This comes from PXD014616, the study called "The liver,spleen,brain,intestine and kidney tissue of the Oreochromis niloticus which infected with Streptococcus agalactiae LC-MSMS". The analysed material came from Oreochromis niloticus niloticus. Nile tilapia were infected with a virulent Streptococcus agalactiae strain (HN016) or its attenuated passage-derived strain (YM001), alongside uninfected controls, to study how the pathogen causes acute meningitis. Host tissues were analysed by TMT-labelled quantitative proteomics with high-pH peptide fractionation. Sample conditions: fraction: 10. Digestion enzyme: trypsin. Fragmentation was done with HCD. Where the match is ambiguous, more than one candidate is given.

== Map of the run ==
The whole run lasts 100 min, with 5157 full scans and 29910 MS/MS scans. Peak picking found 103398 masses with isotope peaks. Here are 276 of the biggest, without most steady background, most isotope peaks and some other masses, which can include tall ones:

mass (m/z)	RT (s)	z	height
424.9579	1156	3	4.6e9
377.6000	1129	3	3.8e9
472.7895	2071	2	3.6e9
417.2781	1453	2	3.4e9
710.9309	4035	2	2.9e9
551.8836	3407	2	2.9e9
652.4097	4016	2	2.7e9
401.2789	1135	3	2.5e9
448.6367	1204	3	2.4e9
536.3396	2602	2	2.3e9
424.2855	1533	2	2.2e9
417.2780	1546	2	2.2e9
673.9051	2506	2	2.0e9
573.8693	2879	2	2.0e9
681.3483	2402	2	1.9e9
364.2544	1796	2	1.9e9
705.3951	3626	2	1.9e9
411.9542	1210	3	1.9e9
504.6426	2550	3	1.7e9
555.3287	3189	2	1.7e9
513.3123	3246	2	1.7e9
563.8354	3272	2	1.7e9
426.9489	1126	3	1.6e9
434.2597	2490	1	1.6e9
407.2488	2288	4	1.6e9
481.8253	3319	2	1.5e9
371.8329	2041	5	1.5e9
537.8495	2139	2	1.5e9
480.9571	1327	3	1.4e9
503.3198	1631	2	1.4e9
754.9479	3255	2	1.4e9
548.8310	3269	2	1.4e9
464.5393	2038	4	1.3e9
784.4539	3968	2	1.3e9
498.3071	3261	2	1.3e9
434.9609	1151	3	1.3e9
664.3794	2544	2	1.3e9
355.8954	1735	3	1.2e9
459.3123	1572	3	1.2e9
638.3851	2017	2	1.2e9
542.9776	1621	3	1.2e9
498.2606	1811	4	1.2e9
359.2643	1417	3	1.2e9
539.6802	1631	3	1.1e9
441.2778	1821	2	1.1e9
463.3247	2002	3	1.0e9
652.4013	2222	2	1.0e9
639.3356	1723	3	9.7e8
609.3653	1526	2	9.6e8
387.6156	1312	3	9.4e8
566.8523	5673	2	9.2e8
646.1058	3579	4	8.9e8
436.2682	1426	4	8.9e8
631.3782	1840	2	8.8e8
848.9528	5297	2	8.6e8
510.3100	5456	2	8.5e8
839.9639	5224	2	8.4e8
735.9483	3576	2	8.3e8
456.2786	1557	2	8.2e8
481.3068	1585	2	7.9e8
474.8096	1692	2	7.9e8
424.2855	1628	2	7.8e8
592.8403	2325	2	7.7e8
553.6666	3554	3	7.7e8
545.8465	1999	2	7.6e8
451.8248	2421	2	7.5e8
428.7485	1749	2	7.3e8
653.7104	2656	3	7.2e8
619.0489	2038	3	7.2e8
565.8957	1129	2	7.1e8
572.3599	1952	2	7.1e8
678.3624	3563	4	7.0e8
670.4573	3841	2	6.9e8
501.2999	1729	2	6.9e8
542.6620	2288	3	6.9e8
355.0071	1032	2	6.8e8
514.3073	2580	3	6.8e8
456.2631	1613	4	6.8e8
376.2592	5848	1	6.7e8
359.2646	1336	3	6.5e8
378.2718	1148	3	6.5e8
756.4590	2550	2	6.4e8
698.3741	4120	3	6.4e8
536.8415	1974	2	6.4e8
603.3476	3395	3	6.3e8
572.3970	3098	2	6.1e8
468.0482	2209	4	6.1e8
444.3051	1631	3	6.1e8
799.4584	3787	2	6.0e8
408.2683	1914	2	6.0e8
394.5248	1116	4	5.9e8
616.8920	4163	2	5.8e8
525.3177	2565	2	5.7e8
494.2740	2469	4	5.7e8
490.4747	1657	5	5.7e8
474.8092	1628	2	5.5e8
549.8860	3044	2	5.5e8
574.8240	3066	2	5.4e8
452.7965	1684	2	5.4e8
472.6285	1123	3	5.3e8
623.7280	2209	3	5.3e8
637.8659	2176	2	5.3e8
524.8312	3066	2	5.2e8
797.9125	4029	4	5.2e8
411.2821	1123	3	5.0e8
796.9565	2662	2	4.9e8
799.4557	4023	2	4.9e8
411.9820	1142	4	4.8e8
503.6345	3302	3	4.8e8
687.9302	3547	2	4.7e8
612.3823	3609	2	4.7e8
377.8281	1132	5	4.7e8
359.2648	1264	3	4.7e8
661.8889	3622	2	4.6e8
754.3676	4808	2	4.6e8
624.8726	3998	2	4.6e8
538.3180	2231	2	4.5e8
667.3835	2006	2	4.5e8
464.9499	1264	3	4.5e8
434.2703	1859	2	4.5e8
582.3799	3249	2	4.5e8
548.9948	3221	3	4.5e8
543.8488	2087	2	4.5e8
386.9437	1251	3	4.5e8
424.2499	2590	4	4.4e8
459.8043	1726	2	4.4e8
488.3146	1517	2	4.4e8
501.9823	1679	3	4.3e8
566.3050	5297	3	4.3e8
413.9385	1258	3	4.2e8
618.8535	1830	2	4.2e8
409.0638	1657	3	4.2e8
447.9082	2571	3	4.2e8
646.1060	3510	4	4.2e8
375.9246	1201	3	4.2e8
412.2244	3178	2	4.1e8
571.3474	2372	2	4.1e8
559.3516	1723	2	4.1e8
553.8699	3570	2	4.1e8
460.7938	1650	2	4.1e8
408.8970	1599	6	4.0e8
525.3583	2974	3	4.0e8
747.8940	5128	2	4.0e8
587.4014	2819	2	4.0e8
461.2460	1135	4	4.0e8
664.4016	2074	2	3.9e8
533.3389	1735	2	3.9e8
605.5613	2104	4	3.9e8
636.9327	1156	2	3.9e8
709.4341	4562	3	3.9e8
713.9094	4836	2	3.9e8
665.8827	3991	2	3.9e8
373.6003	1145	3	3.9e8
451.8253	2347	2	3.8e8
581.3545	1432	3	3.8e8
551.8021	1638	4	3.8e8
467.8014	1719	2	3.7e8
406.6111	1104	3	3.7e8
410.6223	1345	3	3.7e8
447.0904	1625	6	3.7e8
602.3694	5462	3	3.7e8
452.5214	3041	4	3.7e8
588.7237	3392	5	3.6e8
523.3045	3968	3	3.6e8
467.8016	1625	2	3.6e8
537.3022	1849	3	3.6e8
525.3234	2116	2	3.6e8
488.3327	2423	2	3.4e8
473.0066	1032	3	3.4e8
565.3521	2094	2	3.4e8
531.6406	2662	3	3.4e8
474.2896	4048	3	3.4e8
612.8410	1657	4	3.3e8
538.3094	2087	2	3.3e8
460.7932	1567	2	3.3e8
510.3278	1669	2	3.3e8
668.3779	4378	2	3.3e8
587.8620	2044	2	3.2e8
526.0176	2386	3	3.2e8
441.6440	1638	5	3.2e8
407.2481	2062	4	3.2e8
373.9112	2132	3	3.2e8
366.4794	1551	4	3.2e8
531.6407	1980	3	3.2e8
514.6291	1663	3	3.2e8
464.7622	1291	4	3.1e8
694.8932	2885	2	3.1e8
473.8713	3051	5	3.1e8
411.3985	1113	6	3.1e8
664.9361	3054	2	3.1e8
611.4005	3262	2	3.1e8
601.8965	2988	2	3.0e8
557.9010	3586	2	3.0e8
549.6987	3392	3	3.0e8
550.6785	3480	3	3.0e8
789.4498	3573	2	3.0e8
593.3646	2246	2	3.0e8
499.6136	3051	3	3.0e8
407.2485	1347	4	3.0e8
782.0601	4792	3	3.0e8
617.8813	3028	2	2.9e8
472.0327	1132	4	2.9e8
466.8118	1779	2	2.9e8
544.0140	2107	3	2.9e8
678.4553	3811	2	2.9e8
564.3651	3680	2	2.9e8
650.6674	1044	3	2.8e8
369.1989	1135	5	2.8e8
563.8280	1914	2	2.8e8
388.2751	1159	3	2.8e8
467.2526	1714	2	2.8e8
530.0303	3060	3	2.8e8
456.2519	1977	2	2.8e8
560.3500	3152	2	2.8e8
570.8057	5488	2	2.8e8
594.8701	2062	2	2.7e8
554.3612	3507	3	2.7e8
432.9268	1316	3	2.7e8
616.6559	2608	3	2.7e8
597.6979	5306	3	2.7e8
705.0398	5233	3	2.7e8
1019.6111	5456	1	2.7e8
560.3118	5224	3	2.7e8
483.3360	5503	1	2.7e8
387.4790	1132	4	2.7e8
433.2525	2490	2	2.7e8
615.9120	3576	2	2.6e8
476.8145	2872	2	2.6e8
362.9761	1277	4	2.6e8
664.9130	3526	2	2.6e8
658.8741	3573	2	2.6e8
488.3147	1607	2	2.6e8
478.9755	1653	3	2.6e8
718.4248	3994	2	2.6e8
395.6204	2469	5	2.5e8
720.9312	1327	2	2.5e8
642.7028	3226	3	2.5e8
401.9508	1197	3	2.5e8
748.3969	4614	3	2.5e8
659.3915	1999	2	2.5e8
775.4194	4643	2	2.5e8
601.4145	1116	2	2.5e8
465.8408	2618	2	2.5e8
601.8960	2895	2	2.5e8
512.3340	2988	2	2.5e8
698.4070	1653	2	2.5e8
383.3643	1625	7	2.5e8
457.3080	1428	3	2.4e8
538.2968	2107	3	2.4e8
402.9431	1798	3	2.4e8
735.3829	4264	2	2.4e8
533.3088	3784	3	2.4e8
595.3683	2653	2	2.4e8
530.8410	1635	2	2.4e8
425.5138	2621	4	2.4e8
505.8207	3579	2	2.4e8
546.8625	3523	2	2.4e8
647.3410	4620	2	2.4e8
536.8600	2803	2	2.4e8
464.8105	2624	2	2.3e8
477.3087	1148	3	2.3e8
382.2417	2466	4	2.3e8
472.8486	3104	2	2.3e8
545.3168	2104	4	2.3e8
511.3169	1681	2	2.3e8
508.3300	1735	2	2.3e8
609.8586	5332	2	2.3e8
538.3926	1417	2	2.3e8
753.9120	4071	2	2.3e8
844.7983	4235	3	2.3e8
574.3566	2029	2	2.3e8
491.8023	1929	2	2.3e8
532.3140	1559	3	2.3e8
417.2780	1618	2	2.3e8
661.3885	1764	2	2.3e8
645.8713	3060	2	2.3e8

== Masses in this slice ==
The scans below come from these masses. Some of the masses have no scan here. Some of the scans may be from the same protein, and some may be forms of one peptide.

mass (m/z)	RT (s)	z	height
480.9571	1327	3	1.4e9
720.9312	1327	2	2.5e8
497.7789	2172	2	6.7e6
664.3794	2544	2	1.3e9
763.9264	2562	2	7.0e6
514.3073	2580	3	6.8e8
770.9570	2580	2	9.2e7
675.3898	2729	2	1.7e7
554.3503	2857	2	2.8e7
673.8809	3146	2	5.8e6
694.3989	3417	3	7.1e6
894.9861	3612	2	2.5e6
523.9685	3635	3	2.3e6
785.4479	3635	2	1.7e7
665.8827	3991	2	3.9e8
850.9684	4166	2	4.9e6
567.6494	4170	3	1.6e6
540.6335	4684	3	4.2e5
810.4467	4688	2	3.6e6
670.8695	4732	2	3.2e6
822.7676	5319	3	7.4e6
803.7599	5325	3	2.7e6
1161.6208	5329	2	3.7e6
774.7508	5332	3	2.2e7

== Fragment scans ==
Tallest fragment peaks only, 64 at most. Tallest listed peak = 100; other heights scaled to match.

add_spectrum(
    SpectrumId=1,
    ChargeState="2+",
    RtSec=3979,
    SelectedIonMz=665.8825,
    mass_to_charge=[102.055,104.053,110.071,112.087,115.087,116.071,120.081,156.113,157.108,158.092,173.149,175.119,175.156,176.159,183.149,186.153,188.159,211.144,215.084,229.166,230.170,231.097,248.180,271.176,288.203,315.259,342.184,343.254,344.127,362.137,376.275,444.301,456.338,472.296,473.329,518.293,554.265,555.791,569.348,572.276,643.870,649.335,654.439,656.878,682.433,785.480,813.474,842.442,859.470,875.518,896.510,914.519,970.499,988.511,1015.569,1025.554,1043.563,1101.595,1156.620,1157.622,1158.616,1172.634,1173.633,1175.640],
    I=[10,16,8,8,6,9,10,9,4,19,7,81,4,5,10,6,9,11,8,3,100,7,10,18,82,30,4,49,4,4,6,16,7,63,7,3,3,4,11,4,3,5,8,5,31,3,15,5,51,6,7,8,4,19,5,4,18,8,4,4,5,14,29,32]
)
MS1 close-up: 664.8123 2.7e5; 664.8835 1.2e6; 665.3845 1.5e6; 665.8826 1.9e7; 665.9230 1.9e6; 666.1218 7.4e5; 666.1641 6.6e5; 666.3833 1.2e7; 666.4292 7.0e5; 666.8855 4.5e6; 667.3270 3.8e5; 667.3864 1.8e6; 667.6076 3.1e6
Peptide call: [+229.1629]-LEPIMTELR
Confidence in the match: 99%
Competing matches: none
Protein: Apolipoprotein A-Ib (LOC100708634, I3KIR4)
Ion assignments:
imm E: 102.055
imm M: 104.053
imm R-NH3: 112.087
y1-H2O: 157.108
y1-NH3: 158.092
y1: 175.119
internal-PI-CO: 183.149
internal-PI: 211.144
intact tag: 230.170
internal-TE: 231.097
y2-NH3: 271.176
y2: 288.203
a1: 315.259
internal-PIM: 342.184
b1: 343.254
internal-MTE-H2O: 344.127
internal-MTE: 362.137
a2: 444.301
b2: 472.296
y4: 518.293
b3: 569.348
internal-PIMTE: 572.276
y5: 649.335
a4: 654.439
p-H2O²⁺: 656.878
b4: 682.433
a5: 785.480
b5: 813.474
y7-NH3: 842.442
y7: 859.470
b6-H2O: 896.510
b6: 914.519
y8-H2O: 970.499
y8: 988.511
a7: 1015.569
b7-H2O: 1025.554
b7: 1043.563

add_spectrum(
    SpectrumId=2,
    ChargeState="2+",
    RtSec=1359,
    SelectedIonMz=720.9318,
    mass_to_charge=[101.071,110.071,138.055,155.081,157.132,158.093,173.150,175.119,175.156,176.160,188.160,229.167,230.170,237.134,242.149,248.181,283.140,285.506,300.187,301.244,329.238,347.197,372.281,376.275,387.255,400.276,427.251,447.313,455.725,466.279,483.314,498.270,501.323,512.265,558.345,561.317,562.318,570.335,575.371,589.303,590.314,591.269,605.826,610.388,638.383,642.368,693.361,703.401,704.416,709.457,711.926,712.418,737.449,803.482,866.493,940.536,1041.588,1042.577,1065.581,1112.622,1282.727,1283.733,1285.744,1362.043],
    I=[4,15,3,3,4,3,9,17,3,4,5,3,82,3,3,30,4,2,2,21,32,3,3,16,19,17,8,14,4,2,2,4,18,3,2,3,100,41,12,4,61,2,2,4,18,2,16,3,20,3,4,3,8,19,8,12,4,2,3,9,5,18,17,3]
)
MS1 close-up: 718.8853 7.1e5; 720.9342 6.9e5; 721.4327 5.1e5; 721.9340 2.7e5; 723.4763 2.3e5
Peptide call: [+229.1629]-VATHVEQAK[+229.1629]
Confidence in the match: 99%
Competing matches: none
Protein: Apolipoprotein A-Ib (LOC100708634, I3KIR4)
Ion assignments:
imm Q: 101.071
imm H: 110.071
intact tag: 230.170
a1: 301.244
b1: 329.238
a2: 372.281
y1: 376.275
b2: 400.276
y2: 447.313
b3-H2O: 483.314
b3: 501.323
y3-NH3: 558.345
y3: 575.371
a4: 610.388
b4: 638.383
y4: 704.416
a5: 709.457
p-H2O²⁺: 711.926
p-NH3²⁺: 712.418
b5: 737.449
y5: 803.482
b6: 866.493
y6: 940.536
y7: 1041.588
b8: 1065.581
y8: 1112.622

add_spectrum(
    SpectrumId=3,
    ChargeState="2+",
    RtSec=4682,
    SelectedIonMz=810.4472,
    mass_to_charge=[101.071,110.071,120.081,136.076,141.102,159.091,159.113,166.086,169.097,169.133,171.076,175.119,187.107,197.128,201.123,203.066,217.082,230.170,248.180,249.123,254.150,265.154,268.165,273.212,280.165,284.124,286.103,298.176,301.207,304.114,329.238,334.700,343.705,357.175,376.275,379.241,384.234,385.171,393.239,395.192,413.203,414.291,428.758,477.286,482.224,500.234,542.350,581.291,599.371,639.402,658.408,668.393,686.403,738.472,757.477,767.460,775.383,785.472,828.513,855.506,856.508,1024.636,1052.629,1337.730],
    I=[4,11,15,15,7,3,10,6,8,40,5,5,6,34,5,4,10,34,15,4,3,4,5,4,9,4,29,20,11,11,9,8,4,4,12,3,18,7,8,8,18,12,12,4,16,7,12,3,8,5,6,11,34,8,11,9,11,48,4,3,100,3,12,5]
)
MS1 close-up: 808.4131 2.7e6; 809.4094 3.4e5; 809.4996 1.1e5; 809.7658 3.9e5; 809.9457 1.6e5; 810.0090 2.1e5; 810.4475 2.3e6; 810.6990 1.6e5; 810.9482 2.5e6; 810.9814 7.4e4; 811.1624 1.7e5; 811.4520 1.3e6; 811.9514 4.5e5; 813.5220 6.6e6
Peptide call: [+229.1629]-ALQGSVAPVTDSVF
Confidence in the match: 99%
Competing matches: none
Protein: Apolipoprotein A-Ib (LOC100708634, I3KIR4)
Ion assignments:
imm Q: 101.071
imm F: 120.081
y1: 166.086
intact tag: 230.170
y2: 265.154
internal-VAP: 268.165
a1: 273.212
internal-PVT-H2O: 280.165
internal-TDS-H2O: 286.103
internal-PVT: 298.176
b1: 301.207
internal-TDS: 304.114
internal-PVTD: 413.203
b2: 414.291
internal-PVTDS: 500.234
b3: 542.350
b4: 599.371
a5: 658.408
b5-H2O: 668.393
b5: 686.403
a6: 757.477
b6-H2O: 767.460
b6: 785.472
a7: 828.513
b7: 856.508
a9: 1024.636
b9: 1052.629
b12-H2O: 1337.730

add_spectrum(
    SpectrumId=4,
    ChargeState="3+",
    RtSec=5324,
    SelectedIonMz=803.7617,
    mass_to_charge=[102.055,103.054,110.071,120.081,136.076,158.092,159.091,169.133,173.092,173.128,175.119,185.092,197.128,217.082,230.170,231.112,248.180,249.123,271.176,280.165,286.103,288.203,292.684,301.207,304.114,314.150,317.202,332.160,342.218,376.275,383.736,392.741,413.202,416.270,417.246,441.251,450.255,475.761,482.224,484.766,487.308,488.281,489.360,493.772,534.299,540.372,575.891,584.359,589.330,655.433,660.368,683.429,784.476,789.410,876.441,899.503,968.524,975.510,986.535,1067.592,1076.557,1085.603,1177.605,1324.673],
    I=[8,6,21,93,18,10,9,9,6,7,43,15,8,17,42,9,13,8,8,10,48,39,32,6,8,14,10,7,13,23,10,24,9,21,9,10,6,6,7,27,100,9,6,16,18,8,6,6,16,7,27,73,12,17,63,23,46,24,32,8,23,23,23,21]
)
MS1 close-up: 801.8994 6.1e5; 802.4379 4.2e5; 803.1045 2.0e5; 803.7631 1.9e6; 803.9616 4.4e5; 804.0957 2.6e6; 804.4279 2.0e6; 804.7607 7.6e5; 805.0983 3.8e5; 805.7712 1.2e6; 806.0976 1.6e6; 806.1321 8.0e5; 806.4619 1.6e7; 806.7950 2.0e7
Peptide call: [+229.1629]-SVAPVTDSVFTTVSEATAELR
Confidence in the match: 99%
Competing matches: none
Protein: Apolipoprotein A-Ib (LOC100708634, I3KIR4)
Ion assignments:
imm E: 102.055
imm F: 120.081
y1-NH3: 158.092
internal-PV-CO: 169.133
internal-AT: 173.092
y1: 175.119
internal-PV: 197.128
internal-TD: 217.082
intact tag: 230.170
internal-FT-H2O: 231.112
internal-FT: 249.123
y2-NH3: 271.176
internal-TDS-H2O: 286.103
y2: 288.203
internal-TDS: 304.114
b1: 317.202
internal-PVTD: 413.202
b2: 416.270
y3: 417.246
b3: 487.308
y4: 488.281
b4: 584.359
y5: 589.330
a5: 655.433
y6: 660.368
b5: 683.429
b6: 784.476
y7: 789.410
y8: 876.441
b7: 899.503
b8-H2O: 968.524
y9: 975.510
b8: 986.535
b9-H2O: 1067.592
y10: 1076.557
b9: 1085.603
y11: 1177.605
y12: 1324.673

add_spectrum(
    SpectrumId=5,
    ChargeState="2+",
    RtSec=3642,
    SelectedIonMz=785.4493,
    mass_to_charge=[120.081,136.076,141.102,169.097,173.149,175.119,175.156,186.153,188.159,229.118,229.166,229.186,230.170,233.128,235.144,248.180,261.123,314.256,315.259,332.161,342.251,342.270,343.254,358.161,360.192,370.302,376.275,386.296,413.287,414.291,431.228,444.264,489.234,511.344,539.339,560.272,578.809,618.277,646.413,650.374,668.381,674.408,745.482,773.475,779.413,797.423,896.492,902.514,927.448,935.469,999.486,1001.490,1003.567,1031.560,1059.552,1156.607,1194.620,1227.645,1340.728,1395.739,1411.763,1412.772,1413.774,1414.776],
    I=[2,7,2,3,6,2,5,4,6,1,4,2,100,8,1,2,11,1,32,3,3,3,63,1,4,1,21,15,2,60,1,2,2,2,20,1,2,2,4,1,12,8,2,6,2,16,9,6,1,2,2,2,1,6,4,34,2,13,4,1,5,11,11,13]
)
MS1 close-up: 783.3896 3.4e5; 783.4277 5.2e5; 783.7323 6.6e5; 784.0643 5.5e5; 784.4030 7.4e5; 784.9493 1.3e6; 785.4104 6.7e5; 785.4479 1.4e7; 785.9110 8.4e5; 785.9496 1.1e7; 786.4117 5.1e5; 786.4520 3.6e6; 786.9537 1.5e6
Peptide call: [+229.1629]-LAPYVEEYK[+229.1629]
Confidence in the match: 99%
Competing matches: none
Protein: Apolipoprotein A-Ib (LOC100708634, I3KIR4)
Ion assignments:
imm Y: 136.076
internal-AP-CO: 141.102
internal-AP: 169.097
internal-VE: 229.118
intact tag: 230.170
internal-PY-CO: 233.128
internal-PY: 261.123
a1: 315.259
internal-APY: 332.161
b1: 343.254
internal-VEE: 358.161
internal-PYV: 360.192
y1: 376.275
a2: 386.296
b2: 414.291
internal-APYV: 431.228
internal-PYVE: 489.234
b3: 511.344
y2: 539.339
y7²⁺: 578.809
internal-PYVEE: 618.277
a4: 646.413
y3-H2O: 650.374
y3: 668.381
b4: 674.408
a5: 745.482
b5: 773.475
y4-H2O: 779.413
y4: 797.423
y5: 896.492
b6: 902.514
a7: 1003.567
b7: 1031.560
y6: 1059.552
y7: 1156.607
b8: 1194.620
y8: 1227.645

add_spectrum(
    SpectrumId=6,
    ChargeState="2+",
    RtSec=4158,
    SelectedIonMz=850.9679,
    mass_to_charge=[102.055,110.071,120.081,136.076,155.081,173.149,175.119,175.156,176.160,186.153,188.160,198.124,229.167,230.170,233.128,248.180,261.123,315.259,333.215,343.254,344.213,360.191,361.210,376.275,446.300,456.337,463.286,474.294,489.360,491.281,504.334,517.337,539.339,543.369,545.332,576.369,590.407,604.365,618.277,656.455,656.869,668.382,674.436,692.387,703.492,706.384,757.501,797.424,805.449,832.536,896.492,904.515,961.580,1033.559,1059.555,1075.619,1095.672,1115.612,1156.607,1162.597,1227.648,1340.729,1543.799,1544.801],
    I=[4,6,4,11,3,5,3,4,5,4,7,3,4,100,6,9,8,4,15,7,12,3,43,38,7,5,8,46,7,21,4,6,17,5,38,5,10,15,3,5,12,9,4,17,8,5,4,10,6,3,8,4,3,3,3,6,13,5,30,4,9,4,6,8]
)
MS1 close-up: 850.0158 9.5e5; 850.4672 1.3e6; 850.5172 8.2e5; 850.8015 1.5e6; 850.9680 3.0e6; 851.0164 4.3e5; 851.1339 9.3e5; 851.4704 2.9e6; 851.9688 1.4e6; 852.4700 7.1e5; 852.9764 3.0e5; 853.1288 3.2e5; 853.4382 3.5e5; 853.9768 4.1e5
Relative to scan 5, the neutral mass is about 131.04 Da heavier. Recurring here: that scan's y1, y2, y3, y4, y5, y6, y7 and y8. Moved by the same mass: scan 5's b1 to 474.294 (b2 here), b2 to 545.332 (b3 here), b4 to 805.449 (b5 here), b5 to 904.515 (b6 here), b6 to 1033.559 (b7 here).
Peptide call: [+229.1629]-MLAPYVEEYK[+229.1629]
Confidence in the match: 99%
Competing matches: none
Protein: Apolipoprotein A-Ib (LOC100708634, I3KIR4)
Ion assignments:
imm E: 102.055
imm Y: 136.076
intact tag: 230.170
internal-PY-CO: 233.128
internal-PY: 261.123
a1: 333.215
internal-PYV: 360.191
b1: 361.210
y1: 376.275
a2: 446.300
b2: 474.294
a3: 517.337
y2: 539.339
b3: 545.332
internal-PYVEE: 618.277
y3: 668.382
y4: 797.424
b5: 805.449
y5: 896.492
b6: 904.515
b7: 1033.559
y6: 1059.555
y7: 1156.607
b8: 1162.597
y8: 1227.648
y9: 1340.729

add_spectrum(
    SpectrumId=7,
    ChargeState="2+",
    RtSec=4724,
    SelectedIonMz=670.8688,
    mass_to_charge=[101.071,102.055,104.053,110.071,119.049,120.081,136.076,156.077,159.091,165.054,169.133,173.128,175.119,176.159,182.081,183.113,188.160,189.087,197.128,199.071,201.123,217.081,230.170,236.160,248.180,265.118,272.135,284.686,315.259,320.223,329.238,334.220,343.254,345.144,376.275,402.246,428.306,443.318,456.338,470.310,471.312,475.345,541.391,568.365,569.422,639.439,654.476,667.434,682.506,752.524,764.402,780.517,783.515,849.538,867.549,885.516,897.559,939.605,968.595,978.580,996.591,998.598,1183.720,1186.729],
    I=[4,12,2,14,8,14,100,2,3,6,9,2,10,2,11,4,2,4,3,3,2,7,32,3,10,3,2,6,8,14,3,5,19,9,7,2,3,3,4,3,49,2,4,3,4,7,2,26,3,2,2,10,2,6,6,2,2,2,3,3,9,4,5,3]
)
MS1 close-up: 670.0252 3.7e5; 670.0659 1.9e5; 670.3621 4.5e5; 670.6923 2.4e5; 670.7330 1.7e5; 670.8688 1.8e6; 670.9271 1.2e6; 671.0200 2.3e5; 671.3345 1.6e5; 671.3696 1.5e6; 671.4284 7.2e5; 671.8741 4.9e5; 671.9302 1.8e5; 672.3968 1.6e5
Peptide call: [+229.1629]-LQPVISEYY
Confidence in the match: 99%
Competing matches: none
Protein: Apolipoprotein A-Ib (LOC100708634, I3KIR4)
Ion assignments:
imm Q: 101.071
imm E: 102.055
imm Y: 136.076
internal-PV-CO: 169.133
internal-IS-CO: 173.128
y1: 182.081
internal-IS-H2O: 183.113
internal-SE-CO: 189.087
internal-PV: 197.128
internal-SE-H2O: 199.071
internal-IS: 201.123
internal-SE: 217.081
intact tag: 230.170
a1: 315.259
b1: 343.254
y2: 345.144
a2: 443.318
b2: 471.312
b3: 568.365
a4: 639.439
b4: 667.434
a5: 752.524
b5: 780.517
b6-H2O: 849.538
b6: 867.549
a7: 968.595
b7-H2O: 978.580
b7: 996.591

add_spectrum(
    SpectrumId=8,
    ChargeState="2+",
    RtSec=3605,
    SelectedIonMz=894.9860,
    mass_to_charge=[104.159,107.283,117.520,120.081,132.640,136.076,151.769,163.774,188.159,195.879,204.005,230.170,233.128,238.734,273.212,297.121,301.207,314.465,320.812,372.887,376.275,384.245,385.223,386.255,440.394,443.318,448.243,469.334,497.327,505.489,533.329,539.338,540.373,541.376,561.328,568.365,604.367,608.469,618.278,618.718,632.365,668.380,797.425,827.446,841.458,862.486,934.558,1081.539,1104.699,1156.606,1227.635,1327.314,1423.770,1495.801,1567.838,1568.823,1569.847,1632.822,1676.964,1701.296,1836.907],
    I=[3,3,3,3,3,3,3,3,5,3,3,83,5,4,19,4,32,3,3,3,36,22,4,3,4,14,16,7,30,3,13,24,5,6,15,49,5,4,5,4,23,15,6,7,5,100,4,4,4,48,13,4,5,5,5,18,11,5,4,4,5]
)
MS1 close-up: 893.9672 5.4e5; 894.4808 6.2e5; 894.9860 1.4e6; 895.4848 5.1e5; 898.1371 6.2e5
Peptide call: [+229.1629]-AM[+15.9949]LAPYVEEYK[+229.1629] isolated at M+1
Confidence in the match: 99%
Competing matches: none
Protein: Apolipoprotein A-Ib (LOC100708634, I3KIR4)
Ion assignments:
imm Y: 136.076
intact tag: 230.170
a1: 273.212
b1: 301.207
y1: 376.275
b2-CH4SO: 384.245
b2: 448.243
b3-CH4SO: 497.327
a3: 533.329
y2: 539.338
b3: 561.328
b4-CH4SO: 568.365
a4: 604.367
internal-PYVEE: 618.278
b4: 632.365
y3: 668.380
y4: 797.425
p-CH4SO²⁺: 862.486
y7: 1156.606
y8: 1227.635
y10-CH4SO: 1423.770

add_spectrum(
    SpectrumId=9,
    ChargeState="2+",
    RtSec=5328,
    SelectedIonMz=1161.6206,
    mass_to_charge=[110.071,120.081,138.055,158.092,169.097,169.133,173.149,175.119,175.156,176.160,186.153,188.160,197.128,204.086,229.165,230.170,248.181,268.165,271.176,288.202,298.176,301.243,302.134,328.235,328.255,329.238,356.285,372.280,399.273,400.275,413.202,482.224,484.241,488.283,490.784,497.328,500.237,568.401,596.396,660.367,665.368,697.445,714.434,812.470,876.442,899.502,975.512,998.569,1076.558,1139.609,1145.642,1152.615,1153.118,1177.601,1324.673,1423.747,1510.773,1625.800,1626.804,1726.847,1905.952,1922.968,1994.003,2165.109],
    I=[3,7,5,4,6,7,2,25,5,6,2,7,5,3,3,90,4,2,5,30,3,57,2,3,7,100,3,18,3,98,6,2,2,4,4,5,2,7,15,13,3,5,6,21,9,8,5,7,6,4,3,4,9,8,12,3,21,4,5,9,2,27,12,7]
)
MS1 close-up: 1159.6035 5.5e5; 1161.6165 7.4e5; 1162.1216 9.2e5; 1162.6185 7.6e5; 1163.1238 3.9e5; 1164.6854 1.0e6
Against scan 4, the neutral mass is about 87.04 Da lighter. Shared peaks include scan 4's y2, y4, y6, y8, y9, y10, y11 and y12. Moved by the same mass: scan 4's b2 to 329.238 (b1 here), b3 to 400.275 (b2 here), b4 to 497.328 (b3 here), b5 to 596.396 (b4 here), b6 to 697.445 (b5 here).
Peptide call: [+229.1629]-VAPVTDSVFTTVSEATAELR
Confidence in the match: 99%
Competing matches: none
Protein: Apolipoprotein A-Ib (LOC100708634, I3KIR4)
Ion assignments:
imm F: 120.081
y1-NH3: 158.092
internal-AP: 169.097
internal-PV-CO: 169.133
y1: 175.119
internal-PV: 197.128
intact tag: 230.170
internal-APV: 268.165
y2-NH3: 271.176
y2: 288.202
internal-PVT: 298.176
a1: 301.243
internal-DSV: 302.134
b1: 329.238
a2: 372.280
b2: 400.275
internal-PVTD: 413.202
y4: 488.283
b3: 497.328
internal-PVTDS: 500.237
a4: 568.401
b4: 596.396
y6: 660.367
b5: 697.445
b6: 812.470
y8: 876.442
b7: 899.502
y9: 975.512
b8: 998.569
y10: 1076.558
b9: 1145.642
p-H2O²⁺: 1152.615
p-NH3²⁺: 1153.118
y11: 1177.601
y12: 1324.673
y13: 1423.747
y14: 1510.773
y15: 1625.800
y15 M+1: 1626.804
y16: 1726.847
y18-NH3: 1905.952
y18: 1922.968
y19: 1994.003

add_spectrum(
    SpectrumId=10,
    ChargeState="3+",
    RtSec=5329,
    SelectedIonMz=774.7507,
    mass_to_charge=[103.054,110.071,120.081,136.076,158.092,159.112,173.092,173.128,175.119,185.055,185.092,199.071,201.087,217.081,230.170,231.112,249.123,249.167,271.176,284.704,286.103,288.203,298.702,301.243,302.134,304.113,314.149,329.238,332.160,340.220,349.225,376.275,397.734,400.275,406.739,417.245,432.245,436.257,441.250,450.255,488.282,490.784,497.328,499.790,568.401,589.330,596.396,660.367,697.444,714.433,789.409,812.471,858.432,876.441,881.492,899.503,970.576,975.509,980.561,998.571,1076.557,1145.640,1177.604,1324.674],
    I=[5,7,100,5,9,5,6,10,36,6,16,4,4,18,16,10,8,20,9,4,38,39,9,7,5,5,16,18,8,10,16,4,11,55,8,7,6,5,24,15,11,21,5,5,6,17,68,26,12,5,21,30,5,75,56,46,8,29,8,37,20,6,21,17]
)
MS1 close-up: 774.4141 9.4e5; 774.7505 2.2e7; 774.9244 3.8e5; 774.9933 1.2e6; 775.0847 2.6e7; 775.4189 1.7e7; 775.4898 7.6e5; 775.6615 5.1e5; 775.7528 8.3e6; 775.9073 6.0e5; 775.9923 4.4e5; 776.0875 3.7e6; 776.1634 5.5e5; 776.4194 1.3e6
Same neutral mass as scan 9, at another charge and at about the same time. Recurring here: that scan's y2, y4, y6, y8, y9, y10, y11 and y12.
Peptide call: [+229.1629]-VAPVTDSVFTTVSEATAELR
Confidence in the match: 99%
Competing matches: none
Protein: Apolipoprotein A-Ib (LOC100708634, I3KIR4)
Ion assignments:
imm F: 120.081
y1-NH3: 158.092
internal-AT: 173.092
y1: 175.119
internal-TD-H2O: 199.071
internal-EA: 201.087
internal-TD: 217.081
intact tag: 230.170
internal-FT-H2O: 231.112
internal-FT: 249.123
y2-NH3: 271.176
internal-TDS-H2O: 286.103
y2: 288.203
a1: 301.243
internal-DSV: 302.134
internal-TDS: 304.113
b1: 329.238
b2: 400.275
y3: 417.245
y4: 488.282
b3: 497.328
a4: 568.401
y5: 589.330
b4: 596.396
y6: 660.367
b5: 697.444
y7: 789.409
b6: 812.471
y8-H2O: 858.432
y8: 876.441
b7-H2O: 881.492
b7: 899.503
a8: 970.576
y9: 975.509
b8-H2O: 980.561
b8: 998.571
y10: 1076.557
b9: 1145.640
y11: 1177.604
y12: 1324.674

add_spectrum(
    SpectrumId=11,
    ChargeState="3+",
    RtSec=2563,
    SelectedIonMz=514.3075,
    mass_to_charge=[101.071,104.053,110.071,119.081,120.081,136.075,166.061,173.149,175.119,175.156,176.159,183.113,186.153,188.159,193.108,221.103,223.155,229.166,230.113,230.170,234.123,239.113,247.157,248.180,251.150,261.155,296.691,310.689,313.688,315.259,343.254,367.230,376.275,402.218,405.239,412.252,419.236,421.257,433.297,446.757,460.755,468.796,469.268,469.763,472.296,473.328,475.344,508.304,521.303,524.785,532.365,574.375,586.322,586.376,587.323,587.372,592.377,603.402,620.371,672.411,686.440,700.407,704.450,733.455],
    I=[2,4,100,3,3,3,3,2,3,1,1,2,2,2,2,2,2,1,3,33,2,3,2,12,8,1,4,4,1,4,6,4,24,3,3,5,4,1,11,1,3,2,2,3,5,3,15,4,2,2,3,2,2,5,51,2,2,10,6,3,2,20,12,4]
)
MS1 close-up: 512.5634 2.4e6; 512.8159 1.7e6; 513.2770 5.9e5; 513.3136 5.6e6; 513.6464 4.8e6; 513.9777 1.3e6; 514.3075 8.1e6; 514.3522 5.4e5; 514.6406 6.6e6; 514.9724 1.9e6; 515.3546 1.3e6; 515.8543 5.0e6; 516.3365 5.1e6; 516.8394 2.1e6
Peptide call: [+229.1629]-LEDLHTQVK[+229.1629]
Confidence in the match: 99%
Competing matches: none
Protein: Apolipoprotein A-Ib (LOC100708634, I3KIR4)
Ion assignments:
imm Q: 101.071
imm H: 110.071
internal-HT-H2O: 221.103
internal-LH-CO: 223.155
internal-TQ: 230.113
intact tag: 230.170
internal-HT: 239.113
internal-LH: 251.150
a1: 315.259
b1: 343.254
y1: 376.275
y5-H2O²⁺: 412.252
b5²⁺: 419.236
y5²⁺: 421.257
b6-H2O²⁺: 460.755
y6-H2O²⁺: 468.796
b6²⁺: 469.763
b2: 472.296
y2: 475.344
p-H2O³⁺: 508.304
b7-H2O²⁺: 524.785
y3-NH3: 586.376
b3: 587.323
y3: 603.402
a4: 672.411
y4-H2O: 686.440
b4: 700.407
y4: 704.450

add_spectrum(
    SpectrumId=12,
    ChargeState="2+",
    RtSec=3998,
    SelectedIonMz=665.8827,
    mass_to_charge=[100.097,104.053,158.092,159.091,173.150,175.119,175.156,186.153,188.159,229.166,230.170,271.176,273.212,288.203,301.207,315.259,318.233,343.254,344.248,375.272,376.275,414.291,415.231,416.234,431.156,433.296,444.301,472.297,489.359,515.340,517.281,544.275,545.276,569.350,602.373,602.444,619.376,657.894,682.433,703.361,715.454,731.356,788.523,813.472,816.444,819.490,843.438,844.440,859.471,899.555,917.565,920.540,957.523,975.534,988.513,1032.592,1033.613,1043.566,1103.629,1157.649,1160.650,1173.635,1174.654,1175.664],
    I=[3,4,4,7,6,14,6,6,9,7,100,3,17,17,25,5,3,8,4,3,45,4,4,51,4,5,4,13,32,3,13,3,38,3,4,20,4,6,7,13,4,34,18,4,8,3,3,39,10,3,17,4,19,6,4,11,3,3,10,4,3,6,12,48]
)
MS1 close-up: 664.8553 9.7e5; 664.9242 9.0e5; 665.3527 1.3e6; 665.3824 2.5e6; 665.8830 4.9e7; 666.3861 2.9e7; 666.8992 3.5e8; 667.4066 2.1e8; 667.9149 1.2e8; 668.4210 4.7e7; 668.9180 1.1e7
The same precursor as scan 1 and at about the same time. Shared peaks include that scan's b3, b4, b5, b7, y1, y2, y7 and y8.
Peptide call: [+229.1629]-LEPIMTELR
Confidence in the match: 90%
Competing matches: none
Protein: Apolipoprotein A-Ib (LOC100708634, I3KIR4)
Ion assignments:
imm M: 104.053
y1-NH3: 158.092
y1: 175.119
intact tag: 230.170
y2-NH3: 271.176
y2: 288.203
a1: 315.259
b1: 343.254
a2: 444.301
b2: 472.297
b3: 569.350
b4: 682.433
b5: 813.472
y7: 859.471
y8: 988.513
b7: 1043.566

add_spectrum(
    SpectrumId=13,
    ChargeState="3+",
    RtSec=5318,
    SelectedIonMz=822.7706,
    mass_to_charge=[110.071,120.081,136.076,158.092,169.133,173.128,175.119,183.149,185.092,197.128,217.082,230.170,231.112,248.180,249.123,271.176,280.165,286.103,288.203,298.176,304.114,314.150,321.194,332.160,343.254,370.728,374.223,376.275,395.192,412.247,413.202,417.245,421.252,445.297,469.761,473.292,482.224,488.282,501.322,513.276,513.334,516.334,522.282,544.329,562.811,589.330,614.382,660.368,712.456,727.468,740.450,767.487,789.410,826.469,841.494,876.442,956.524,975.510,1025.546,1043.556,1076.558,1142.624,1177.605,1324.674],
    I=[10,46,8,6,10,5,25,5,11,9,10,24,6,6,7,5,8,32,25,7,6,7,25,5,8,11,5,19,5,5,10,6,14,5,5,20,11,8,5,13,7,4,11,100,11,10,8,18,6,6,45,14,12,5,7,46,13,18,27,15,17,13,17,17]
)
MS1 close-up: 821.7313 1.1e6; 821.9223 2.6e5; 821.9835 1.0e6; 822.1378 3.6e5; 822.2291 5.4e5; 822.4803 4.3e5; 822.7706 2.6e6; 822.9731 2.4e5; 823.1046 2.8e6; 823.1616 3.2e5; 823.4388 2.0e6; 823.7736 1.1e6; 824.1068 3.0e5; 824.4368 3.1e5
Against scan 4, the neutral mass is about 57.03 Da heavier. Recurring here: that scan's y5, y6, y7, y8, y9, y10, y11 and y12. Shifted by that mass: scan 4's b1 to 374.223 (b2 here), b2 to 473.292 (b3 here), b3 to 544.329 (b4 here), b5 to 740.450 (b6 here), b6 to 841.494 (b7 here).
Peptide call: [+229.1629]-GSVAPVTDSVFTTVSEATAELR
Confidence in the match: 99%
Competing matches: none
Protein: Apolipoprotein A-Ib (LOC100708634, I3KIR4)
Ion assignments:
imm F: 120.081
y1-NH3: 158.092
internal-PV-CO: 169.133
y1: 175.119
internal-PV: 197.128
internal-TD: 217.082
intact tag: 230.170
internal-FT-H2O: 231.112
internal-FT: 249.123
y2-NH3: 271.176
internal-PVT-H2O: 280.165
internal-TDS-H2O: 286.103
y2: 288.203
internal-PVT: 298.176
internal-TDS: 304.114
b2: 374.223
internal-PVTD: 413.202
y3: 417.245
a3: 445.297
b3: 473.292
y4: 488.282
a4: 516.334
b4: 544.329
y5: 589.330
y6: 660.368
a6: 712.456
b6: 740.450
y7: 789.410
b7: 841.494
y8: 876.442
b8: 956.524
y9: 975.510
b9-H2O: 1025.546
b9: 1043.556
y10: 1076.558
b10: 1142.624
y11: 1177.605
y12: 1324.674

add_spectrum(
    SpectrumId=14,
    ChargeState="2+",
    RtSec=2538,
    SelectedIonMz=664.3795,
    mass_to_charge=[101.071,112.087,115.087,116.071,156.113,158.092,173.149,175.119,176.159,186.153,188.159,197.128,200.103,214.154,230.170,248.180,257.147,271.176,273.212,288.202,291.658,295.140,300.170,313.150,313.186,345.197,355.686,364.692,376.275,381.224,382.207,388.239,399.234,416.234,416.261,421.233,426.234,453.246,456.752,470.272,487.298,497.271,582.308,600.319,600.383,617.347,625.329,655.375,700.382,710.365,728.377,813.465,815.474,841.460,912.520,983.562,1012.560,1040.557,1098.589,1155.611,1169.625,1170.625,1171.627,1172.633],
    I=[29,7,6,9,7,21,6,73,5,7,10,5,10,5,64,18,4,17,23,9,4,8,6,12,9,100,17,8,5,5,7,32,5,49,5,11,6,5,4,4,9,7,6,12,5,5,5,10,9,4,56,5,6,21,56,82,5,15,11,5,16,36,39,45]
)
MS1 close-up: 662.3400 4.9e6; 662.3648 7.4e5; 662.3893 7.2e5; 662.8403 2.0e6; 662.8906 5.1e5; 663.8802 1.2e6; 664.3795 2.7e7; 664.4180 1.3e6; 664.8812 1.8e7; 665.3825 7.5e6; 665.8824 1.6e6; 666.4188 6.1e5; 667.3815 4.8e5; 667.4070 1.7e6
Peptide call: [+229.1629]-DAPSQLAQIR
Confidence in the match: 99%
Competing matches: none
Protein: Apolipoprotein A-Ib (LOC100708634, I3KIR4)
Ion assignments:
imm Q: 101.071
imm R-NH3: 112.087
y1-NH3: 158.092
y1: 175.119
internal-AQ: 200.103
intact tag: 230.170
y2-NH3: 271.176
y2: 288.202
internal-PSQ-H2O: 295.140
internal-PSQ: 313.150
internal-QLA: 313.186
b1: 345.197
a2: 388.239
y3-NH3: 399.234
b2: 416.234
y3: 416.261
internal-PSQL: 426.234
y4-NH3: 470.272
y4: 487.298
internal-PSQLA: 497.271
b4-H2O: 582.308
b4: 600.319
y5: 600.383
internal-PSQLAQ: 625.329
p-H2O²⁺: 655.375
a5: 700.382
b5-H2O: 710.365
b5: 728.377
a6: 813.465
y7: 815.474
b6: 841.460
y8: 912.520
y9: 983.562
a8: 1012.560
b8: 1040.557

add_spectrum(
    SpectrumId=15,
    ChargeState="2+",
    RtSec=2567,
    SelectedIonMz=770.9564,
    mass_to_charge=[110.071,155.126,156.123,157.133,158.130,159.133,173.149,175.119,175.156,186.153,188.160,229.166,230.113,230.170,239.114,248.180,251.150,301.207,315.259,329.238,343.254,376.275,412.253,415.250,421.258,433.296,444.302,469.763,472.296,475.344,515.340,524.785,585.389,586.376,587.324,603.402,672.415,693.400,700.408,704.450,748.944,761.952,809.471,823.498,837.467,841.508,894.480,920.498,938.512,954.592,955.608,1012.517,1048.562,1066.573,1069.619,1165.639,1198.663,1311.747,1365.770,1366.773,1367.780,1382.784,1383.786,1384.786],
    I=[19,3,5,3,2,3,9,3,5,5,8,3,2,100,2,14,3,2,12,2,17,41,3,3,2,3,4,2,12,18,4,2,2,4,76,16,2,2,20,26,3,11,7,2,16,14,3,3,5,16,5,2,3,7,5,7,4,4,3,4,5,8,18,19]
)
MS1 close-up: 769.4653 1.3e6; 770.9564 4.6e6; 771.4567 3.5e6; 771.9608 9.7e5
Same neutral mass as scan 11, at another charge and at about the same time. Shared peaks include scan 11's b3, b4, b6²⁺, y1, y2, y3, y4 and y5²⁺.
Peptide call: [+229.1629]-LEDLHTQVK[+229.1629]
Confidence in the match: 99%
Competing matches: none
Protein: Apolipoprotein A-Ib (LOC100708634, I3KIR4)
Ion assignments:
imm H: 110.071
internal-TQ: 230.113
intact tag: 230.170
internal-HT: 239.114
internal-LH: 251.150
a1: 315.259
b1: 343.254
y1: 376.275
y5-H2O²⁺: 412.253
y5²⁺: 421.258
a2: 444.302
b6²⁺: 469.763
b2: 472.296
y2: 475.344
b7-H2O²⁺: 524.785
y3-H2O: 585.389
y3-NH3: 586.376
b3: 587.324
y3: 603.402
a4: 672.415
b4: 700.408
y4: 704.450
p-H2O²⁺: 761.952
a5: 809.471
y5-H2O: 823.498
b5: 837.467
y5: 841.508
b6-H2O: 920.498
b6: 938.512
y6: 954.592
b7-H2O: 1048.562
b7: 1066.573
y7: 1069.619
b8: 1165.639
y8: 1198.663

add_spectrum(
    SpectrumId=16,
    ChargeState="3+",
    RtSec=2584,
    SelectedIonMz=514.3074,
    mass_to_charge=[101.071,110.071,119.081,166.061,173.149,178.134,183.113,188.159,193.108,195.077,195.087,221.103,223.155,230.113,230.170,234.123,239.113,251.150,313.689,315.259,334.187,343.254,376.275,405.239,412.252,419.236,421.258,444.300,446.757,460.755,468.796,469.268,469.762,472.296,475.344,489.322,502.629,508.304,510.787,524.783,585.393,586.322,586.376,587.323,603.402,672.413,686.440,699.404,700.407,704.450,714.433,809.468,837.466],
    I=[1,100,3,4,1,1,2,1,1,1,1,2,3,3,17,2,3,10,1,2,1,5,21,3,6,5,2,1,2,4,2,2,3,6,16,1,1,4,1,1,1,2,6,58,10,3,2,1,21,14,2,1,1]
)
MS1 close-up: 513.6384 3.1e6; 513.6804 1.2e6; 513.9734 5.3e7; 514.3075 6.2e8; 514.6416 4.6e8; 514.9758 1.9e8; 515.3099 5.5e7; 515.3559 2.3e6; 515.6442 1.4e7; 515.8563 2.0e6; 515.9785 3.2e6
Same precursor as scan 11 and at about the same time. Recurring here: that scan's b4, b5²⁺, b6²⁺, y1, y2, y3, y4 and y5²⁺.
Peptide call: [+229.1629]-LEDLHTQVK[+229.1629]
Confidence in the match: 99%
Competing matches: none
Protein: Apolipoprotein A-Ib (LOC100708634, I3KIR4)
Ion assignments:
imm Q: 101.071
imm H: 110.071
internal-HT-H2O: 221.103
internal-LH-CO: 223.155
internal-TQ: 230.113
intact tag: 230.170
internal-HT: 239.113
internal-LH: 251.150
a1: 315.259
b1: 343.254
y1: 376.275
y5-H2O²⁺: 412.252
b5²⁺: 419.236
y5²⁺: 421.258
a2: 444.300
b6-H2O²⁺: 460.755
y6-H2O²⁺: 468.796
b6²⁺: 469.762
b2: 472.296
y2: 475.344
p-H2O³⁺: 508.304
b7-H2O²⁺: 524.783
y3-H2O: 585.393
y3-NH3: 586.376
b3: 587.323
y3: 603.402
a4: 672.413
y4-H2O: 686.440
b4: 700.407
y4: 704.450
a5: 809.468
b5: 837.466

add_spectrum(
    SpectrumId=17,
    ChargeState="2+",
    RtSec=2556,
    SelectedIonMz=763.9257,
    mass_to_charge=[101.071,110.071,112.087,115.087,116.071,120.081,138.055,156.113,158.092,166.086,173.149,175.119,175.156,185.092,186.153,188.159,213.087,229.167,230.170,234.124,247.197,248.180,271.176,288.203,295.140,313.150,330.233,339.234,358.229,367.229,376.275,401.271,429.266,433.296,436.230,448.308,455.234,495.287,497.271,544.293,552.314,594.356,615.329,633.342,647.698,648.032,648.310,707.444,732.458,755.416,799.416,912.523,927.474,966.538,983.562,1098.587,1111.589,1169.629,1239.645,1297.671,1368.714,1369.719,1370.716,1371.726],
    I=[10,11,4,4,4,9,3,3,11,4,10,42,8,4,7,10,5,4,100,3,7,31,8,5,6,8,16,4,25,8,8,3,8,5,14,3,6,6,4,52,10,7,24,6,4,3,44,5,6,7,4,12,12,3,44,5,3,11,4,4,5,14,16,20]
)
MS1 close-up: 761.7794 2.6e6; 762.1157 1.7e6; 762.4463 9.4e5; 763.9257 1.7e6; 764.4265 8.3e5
Compared with scan 14, the neutral mass is about 199.09 Da heavier. Recurring here: scan 14's y1, y2, y8 and y9. Shifted by that mass: scan 14's b1 to 544.293 (b3 here), b2 to 615.329 (b4 here), b4 to 799.416 (b6 here), b5 to 927.474 (b7 here), b8 to 1239.645 (b10 here).
Peptide call: [+229.1629]-QADAPSQLAQIR
Confidence in the match: 99%
Competing matches: none
Protein: Apolipoprotein A-Ib (LOC100708634, I3KIR4)
Ion assignments:
imm Q: 101.071
imm R-NH3: 112.087
y1-NH3: 158.092
y1: 175.119
intact tag: 230.170
y2-NH3: 271.176
y2: 288.203
internal-PSQ-H2O: 295.140
internal-PSQ: 313.150
a1: 330.233
b1: 358.229
a2: 401.271
b2: 429.266
internal-PSQLA: 497.271
b3: 544.293
b4: 615.329
p-NH3²⁺: 755.416
b6: 799.416
y8: 912.523
b7: 927.474
y9-NH3: 966.538
y9: 983.562
y10: 1098.587
b9: 1111.589
y11: 1169.629
b10: 1239.645

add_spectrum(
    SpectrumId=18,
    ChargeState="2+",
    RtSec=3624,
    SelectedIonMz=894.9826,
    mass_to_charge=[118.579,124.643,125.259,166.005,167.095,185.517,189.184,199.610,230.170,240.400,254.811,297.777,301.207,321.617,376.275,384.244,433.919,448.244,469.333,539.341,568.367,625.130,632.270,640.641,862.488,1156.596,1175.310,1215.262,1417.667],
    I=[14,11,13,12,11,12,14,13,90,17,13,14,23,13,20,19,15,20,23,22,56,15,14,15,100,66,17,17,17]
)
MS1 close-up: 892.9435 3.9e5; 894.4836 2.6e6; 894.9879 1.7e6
Peptide call: [+229.1629]-AM[+15.9949]LAPYVEEYK[+229.1629] isolated at M+1
Confidence in the match: 99%
Competing matches: none
Protein: Apolipoprotein A-Ib (LOC100708634, I3KIR4)
Ion assignments:
intact tag: 230.170
b1: 301.207
y1: 376.275
b2-CH4SO: 384.244
b2: 448.244
y2: 539.341
b4-CH4SO: 568.367
p-CH4SO²⁺: 862.488
y7: 1156.596

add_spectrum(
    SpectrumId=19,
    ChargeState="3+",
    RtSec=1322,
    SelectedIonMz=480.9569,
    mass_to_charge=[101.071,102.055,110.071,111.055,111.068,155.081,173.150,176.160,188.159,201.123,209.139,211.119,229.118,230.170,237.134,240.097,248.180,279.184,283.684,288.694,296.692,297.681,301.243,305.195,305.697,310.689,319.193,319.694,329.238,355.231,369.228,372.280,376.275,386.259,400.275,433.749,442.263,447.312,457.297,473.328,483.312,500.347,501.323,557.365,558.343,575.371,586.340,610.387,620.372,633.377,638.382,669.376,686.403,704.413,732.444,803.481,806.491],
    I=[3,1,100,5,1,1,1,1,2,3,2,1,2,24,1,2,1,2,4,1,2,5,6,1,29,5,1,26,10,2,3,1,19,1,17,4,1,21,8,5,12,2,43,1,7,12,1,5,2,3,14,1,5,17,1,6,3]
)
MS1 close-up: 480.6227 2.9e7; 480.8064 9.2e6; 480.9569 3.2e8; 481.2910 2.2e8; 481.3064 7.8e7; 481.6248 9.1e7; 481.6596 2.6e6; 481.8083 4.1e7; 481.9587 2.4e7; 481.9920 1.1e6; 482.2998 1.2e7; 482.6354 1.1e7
The same neutral mass as scan 2, at another charge. Recurring here: scan 2's b2, b3, b4, y1, y2, y3, y4 and y5.
Peptide call: [+229.1629]-VATHVEQAK[+229.1629]
Confidence in the match: 99%
Competing matches: none
Protein: Apolipoprotein A-Ib (LOC100708634, I3KIR4)
Ion assignments:
imm Q: 101.071
imm E: 102.055
imm H: 110.071
internal-VE-CO: 201.123
internal-HV-CO: 209.139
internal-VE: 229.118
intact tag: 230.170
internal-HV: 237.134
a1: 301.243
b4-H2O²⁺: 310.689
b4²⁺: 319.694
b1: 329.238
b5²⁺: 369.228
a2: 372.280
y1: 376.275
b2: 400.275
b6²⁺: 433.749
y2: 447.312
a3: 473.328
b3-H2O: 483.312
b3: 501.323
y3-NH3: 558.343
y3: 575.371
a4: 610.387
b4-H2O: 620.372
b4: 638.382
y4-H2O: 686.403
y4: 704.413
y5: 803.481

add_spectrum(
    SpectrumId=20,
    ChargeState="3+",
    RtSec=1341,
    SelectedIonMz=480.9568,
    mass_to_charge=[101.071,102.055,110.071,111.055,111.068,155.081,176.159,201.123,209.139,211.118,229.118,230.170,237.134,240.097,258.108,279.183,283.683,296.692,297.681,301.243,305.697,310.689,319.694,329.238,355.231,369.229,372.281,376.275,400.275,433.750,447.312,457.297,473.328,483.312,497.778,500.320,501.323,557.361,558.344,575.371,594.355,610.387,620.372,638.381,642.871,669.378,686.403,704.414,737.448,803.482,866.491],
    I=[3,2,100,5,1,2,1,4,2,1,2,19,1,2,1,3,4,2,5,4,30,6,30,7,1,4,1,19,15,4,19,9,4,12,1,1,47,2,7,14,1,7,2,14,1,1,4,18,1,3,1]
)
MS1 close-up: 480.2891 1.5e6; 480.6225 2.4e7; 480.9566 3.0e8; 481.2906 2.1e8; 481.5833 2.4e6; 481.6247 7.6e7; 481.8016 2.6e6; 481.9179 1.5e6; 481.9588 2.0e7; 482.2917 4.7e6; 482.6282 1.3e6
Same precursor as scan 19 and at about the same time. The peaks in common include that scan's b4²⁺, b5²⁺, b6²⁺, y1, y2, y3, y4 and y5.
Peptide call: [+229.1629]-VATHVEQAK[+229.1629]
Confidence in the match: 99%
Competing matches: none
Protein: Apolipoprotein A-Ib (LOC100708634, I3KIR4)
Ion assignments:
imm Q: 101.071
imm E: 102.055
imm H: 110.071
internal-VE-CO: 201.123
internal-HV-CO: 209.139
internal-VE: 229.118
intact tag: 230.170
internal-HV: 237.134
internal-EQ-H2O: 240.097
internal-EQ: 258.108
a1: 301.243
b4-H2O²⁺: 310.689
b4²⁺: 319.694
b1: 329.238
b5²⁺: 369.229
a2: 372.281
y1: 376.275
b2: 400.275
b6²⁺: 433.750
y2: 447.312
a3: 473.328
b3-H2O: 483.312
b7²⁺: 497.778
b3: 501.323
y3-H2O: 557.361
y3-NH3: 558.344
y3: 575.371
a4: 610.387
b4-H2O: 620.372
b4: 638.381
y4-H2O: 686.403
y4: 704.414
b5: 737.448
y5: 803.482
b6: 866.491

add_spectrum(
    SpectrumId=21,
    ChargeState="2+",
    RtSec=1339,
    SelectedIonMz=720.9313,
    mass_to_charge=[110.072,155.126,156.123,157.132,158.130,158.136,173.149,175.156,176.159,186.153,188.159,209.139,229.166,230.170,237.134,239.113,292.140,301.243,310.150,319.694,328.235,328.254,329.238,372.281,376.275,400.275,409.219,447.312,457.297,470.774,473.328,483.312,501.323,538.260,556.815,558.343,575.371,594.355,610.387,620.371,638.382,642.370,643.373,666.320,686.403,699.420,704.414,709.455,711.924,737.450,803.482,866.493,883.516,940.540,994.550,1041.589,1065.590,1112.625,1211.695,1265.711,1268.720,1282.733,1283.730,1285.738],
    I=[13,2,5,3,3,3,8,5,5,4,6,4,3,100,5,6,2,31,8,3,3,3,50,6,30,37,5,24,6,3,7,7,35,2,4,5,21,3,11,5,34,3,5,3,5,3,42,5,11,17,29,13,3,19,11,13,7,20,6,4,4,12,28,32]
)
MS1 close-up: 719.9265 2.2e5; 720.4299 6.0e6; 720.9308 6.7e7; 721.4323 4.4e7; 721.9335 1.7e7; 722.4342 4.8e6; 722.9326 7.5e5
The same neutral mass as scan 20, at another charge and at about the same time. Recurring here: scan 20's b4²⁺, b5, b6, y1, y2, y3, y4 and y5.
Peptide call: [+229.1629]-VATHVEQAK[+229.1629]
Confidence in the match: 99%
Competing matches: none
Protein: Apolipoprotein A-Ib (LOC100708634, I3KIR4)
Ion assignments:
imm H: 110.072
internal-HV-CO: 209.139
intact tag: 230.170
internal-HV: 237.134
internal-TH: 239.113
internal-ATH-H2O: 292.140
a1: 301.243
internal-ATH: 310.150
b4²⁺: 319.694
b1: 329.238
a2: 372.281
y1: 376.275
b2: 400.275
internal-ATHV: 409.219
y2: 447.312
y6²⁺: 470.774
a3: 473.328
b3-H2O: 483.312
b3: 501.323
y8²⁺: 556.815
y3-NH3: 558.343
y3: 575.371
a4: 610.387
b4-H2O: 620.371
b4: 638.382
y4-H2O: 686.403
y4: 704.414
a5: 709.455
p-H2O²⁺: 711.924
b5: 737.450
y5: 803.482
b6: 866.493
y6: 940.540
b7: 994.550
y7: 1041.589
b8: 1065.590
y8: 1112.625

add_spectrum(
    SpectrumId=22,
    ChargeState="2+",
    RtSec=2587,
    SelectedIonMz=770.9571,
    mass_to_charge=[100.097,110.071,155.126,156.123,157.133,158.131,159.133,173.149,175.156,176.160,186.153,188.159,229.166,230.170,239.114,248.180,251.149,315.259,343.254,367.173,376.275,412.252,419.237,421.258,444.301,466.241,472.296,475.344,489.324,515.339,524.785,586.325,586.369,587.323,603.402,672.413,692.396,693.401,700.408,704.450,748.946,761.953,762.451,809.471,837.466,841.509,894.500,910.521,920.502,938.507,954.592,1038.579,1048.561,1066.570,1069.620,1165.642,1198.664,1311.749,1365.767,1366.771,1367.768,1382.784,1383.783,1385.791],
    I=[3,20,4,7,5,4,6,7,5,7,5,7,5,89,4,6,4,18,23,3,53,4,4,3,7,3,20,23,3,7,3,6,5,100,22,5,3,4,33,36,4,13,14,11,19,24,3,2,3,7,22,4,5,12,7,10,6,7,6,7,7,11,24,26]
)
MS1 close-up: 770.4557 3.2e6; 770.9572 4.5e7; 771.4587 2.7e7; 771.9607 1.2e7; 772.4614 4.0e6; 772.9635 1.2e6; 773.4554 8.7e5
The same neutral mass as scan 16, at another charge and at about the same time. Shared peaks include scan 16's b4, b5, b5²⁺, y1, y2, y3, y4 and y5²⁺.
Peptide call: [+229.1629]-LEDLHTQVK[+229.1629]
Confidence in the match: 99%
Competing matches: none
Protein: Apolipoprotein A-Ib (LOC100708634, I3KIR4)
Ion assignments:
imm H: 110.071
intact tag: 230.170
internal-HT: 239.114
internal-LH: 251.149
a1: 315.259
b1: 343.254
internal-HTQ: 367.173
y1: 376.275
y5-H2O²⁺: 412.252
b5²⁺: 419.237
y5²⁺: 421.258
a2: 444.301
internal-HTQV: 466.241
b2: 472.296
y2: 475.344
b7-H2O²⁺: 524.785
b3: 587.323
y3: 603.402
a4: 672.413
b4: 700.408
y4: 704.450
p-H2O²⁺: 761.953
p-NH3²⁺: 762.451
a5: 809.471
b5: 837.466
y5: 841.509
a6: 910.521
b6-H2O: 920.502
b6: 938.507
y6: 954.592
a7: 1038.579
b7-H2O: 1048.561
b7: 1066.570
y7: 1069.620
b8: 1165.642
y8: 1198.664

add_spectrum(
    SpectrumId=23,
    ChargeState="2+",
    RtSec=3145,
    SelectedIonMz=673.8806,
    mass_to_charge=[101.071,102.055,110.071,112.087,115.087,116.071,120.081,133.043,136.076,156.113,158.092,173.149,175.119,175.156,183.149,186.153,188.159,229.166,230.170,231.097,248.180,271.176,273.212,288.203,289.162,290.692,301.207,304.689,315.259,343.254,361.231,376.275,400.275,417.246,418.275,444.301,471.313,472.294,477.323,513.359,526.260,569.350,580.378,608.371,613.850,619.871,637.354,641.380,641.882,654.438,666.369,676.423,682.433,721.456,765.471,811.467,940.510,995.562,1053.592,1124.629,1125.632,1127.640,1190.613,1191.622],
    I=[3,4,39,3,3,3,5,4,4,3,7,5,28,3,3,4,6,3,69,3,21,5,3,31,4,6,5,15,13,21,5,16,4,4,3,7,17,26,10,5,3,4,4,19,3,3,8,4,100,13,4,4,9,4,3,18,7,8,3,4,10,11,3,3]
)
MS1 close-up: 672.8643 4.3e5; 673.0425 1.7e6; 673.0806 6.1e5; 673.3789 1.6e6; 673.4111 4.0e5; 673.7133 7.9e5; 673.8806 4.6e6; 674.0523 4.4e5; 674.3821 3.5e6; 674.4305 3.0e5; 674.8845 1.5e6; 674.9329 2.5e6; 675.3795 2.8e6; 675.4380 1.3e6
Against scan 12, the neutral mass is about 16.00 Da heavier. Shared peaks include scan 12's b1, b2, b3, b4, y1 and y2.
Peptide call: [+229.1629]-LEPIM[+15.9949]TELR
Confidence in the match: 99%
Competing matches: none
Protein: Apolipoprotein A-Ib (LOC100708634, I3KIR4)
Ion assignments:
imm E: 102.055
imm R-NH3: 112.087
y1-NH3: 158.092
y1: 175.119
intact tag: 230.170
y2-NH3: 271.176
y2: 288.203
a1: 315.259
b1: 343.254
y3: 417.246
a2: 444.301
b2: 472.294
b3: 569.350
p-CH4SO²⁺: 641.882
a4: 654.438
b4: 682.433
b5-CH4SO: 765.471
y7-CH4SO: 811.467
y8-CH4SO: 940.510
b7-CH4SO: 995.562

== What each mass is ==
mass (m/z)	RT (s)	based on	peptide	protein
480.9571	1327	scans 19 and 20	[+229.1629]-VATHVEQAK[+229.1629]	Apolipoprotein A-Ib (I3KIR4)
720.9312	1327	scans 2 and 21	[+229.1629]-VATHVEQAK[+229.1629]	Apolipoprotein A-Ib (I3KIR4)
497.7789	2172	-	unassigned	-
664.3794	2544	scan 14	[+229.1629]-DAPSQLAQIR	Apolipoprotein A-Ib (I3KIR4)
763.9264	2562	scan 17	[+229.1629]-QADAPSQLAQIR	Apolipoprotein A-Ib (I3KIR4)
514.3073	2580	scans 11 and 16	[+229.1629]-LEDLHTQVK[+229.1629]	Apolipoprotein A-Ib (I3KIR4)
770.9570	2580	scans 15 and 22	[+229.1629]-LEDLHTQVK[+229.1629]	Apolipoprotein A-Ib (I3KIR4)
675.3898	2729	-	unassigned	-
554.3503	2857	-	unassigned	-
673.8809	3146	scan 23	[+229.1629]-LEPIM[+15.9949]TELR	Apolipoprotein A-Ib (I3KIR4)
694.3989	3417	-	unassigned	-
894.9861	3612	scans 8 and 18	[+229.1629]-AM[+15.9949]LAPYVEEYK[+229.1629] isolated at M+1	Apolipoprotein A-Ib (I3KIR4)
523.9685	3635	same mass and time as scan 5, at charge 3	[+229.1629]-LAPYVEEYK[+229.1629]	Apolipoprotein A-Ib (I3KIR4)
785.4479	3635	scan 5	[+229.1629]-LAPYVEEYK[+229.1629]	Apolipoprotein A-Ib (I3KIR4)
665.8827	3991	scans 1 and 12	[+229.1629]-LEPIMTELR	Apolipoprotein A-Ib (I3KIR4)
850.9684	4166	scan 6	[+229.1629]-MLAPYVEEYK[+229.1629]	Apolipoprotein A-Ib (I3KIR4)
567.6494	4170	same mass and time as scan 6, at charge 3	[+229.1629]-MLAPYVEEYK[+229.1629]	Apolipoprotein A-Ib (I3KIR4)
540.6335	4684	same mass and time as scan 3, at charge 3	[+229.1629]-ALQGSVAPVTDSVF	Apolipoprotein A-Ib (I3KIR4)
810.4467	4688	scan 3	[+229.1629]-ALQGSVAPVTDSVF	Apolipoprotein A-Ib (I3KIR4)
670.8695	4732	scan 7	[+229.1629]-LQPVISEYY	Apolipoprotein A-Ib (I3KIR4)
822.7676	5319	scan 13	[+229.1629]-GSVAPVTDSVFTTVSEATAELR	Apolipoprotein A-Ib (I3KIR4)
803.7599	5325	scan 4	[+229.1629]-SVAPVTDSVFTTVSEATAELR	Apolipoprotein A-Ib (I3KIR4)
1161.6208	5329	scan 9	[+229.1629]-VAPVTDSVFTTVSEATAELR	Apolipoprotein A-Ib (I3KIR4)
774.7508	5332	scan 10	[+229.1629]-VAPVTDSVFTTVSEATAELR	Apolipoprotein A-Ib (I3KIR4)

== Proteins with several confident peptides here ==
- Scans 1, 2, 3, 4, 5, 6, 7, 8, 9, 10, 11, 12, 13, 14, 15, 16, 17, 18, 19, 20, 21, 22 and 23: 13 peptides of Apolipoprotein A-Ib (LOC100708634, I3KIR4). These scans cover residues 22-33, 70-103, 139-147, 161-169 and 194-213 of its 263 residues.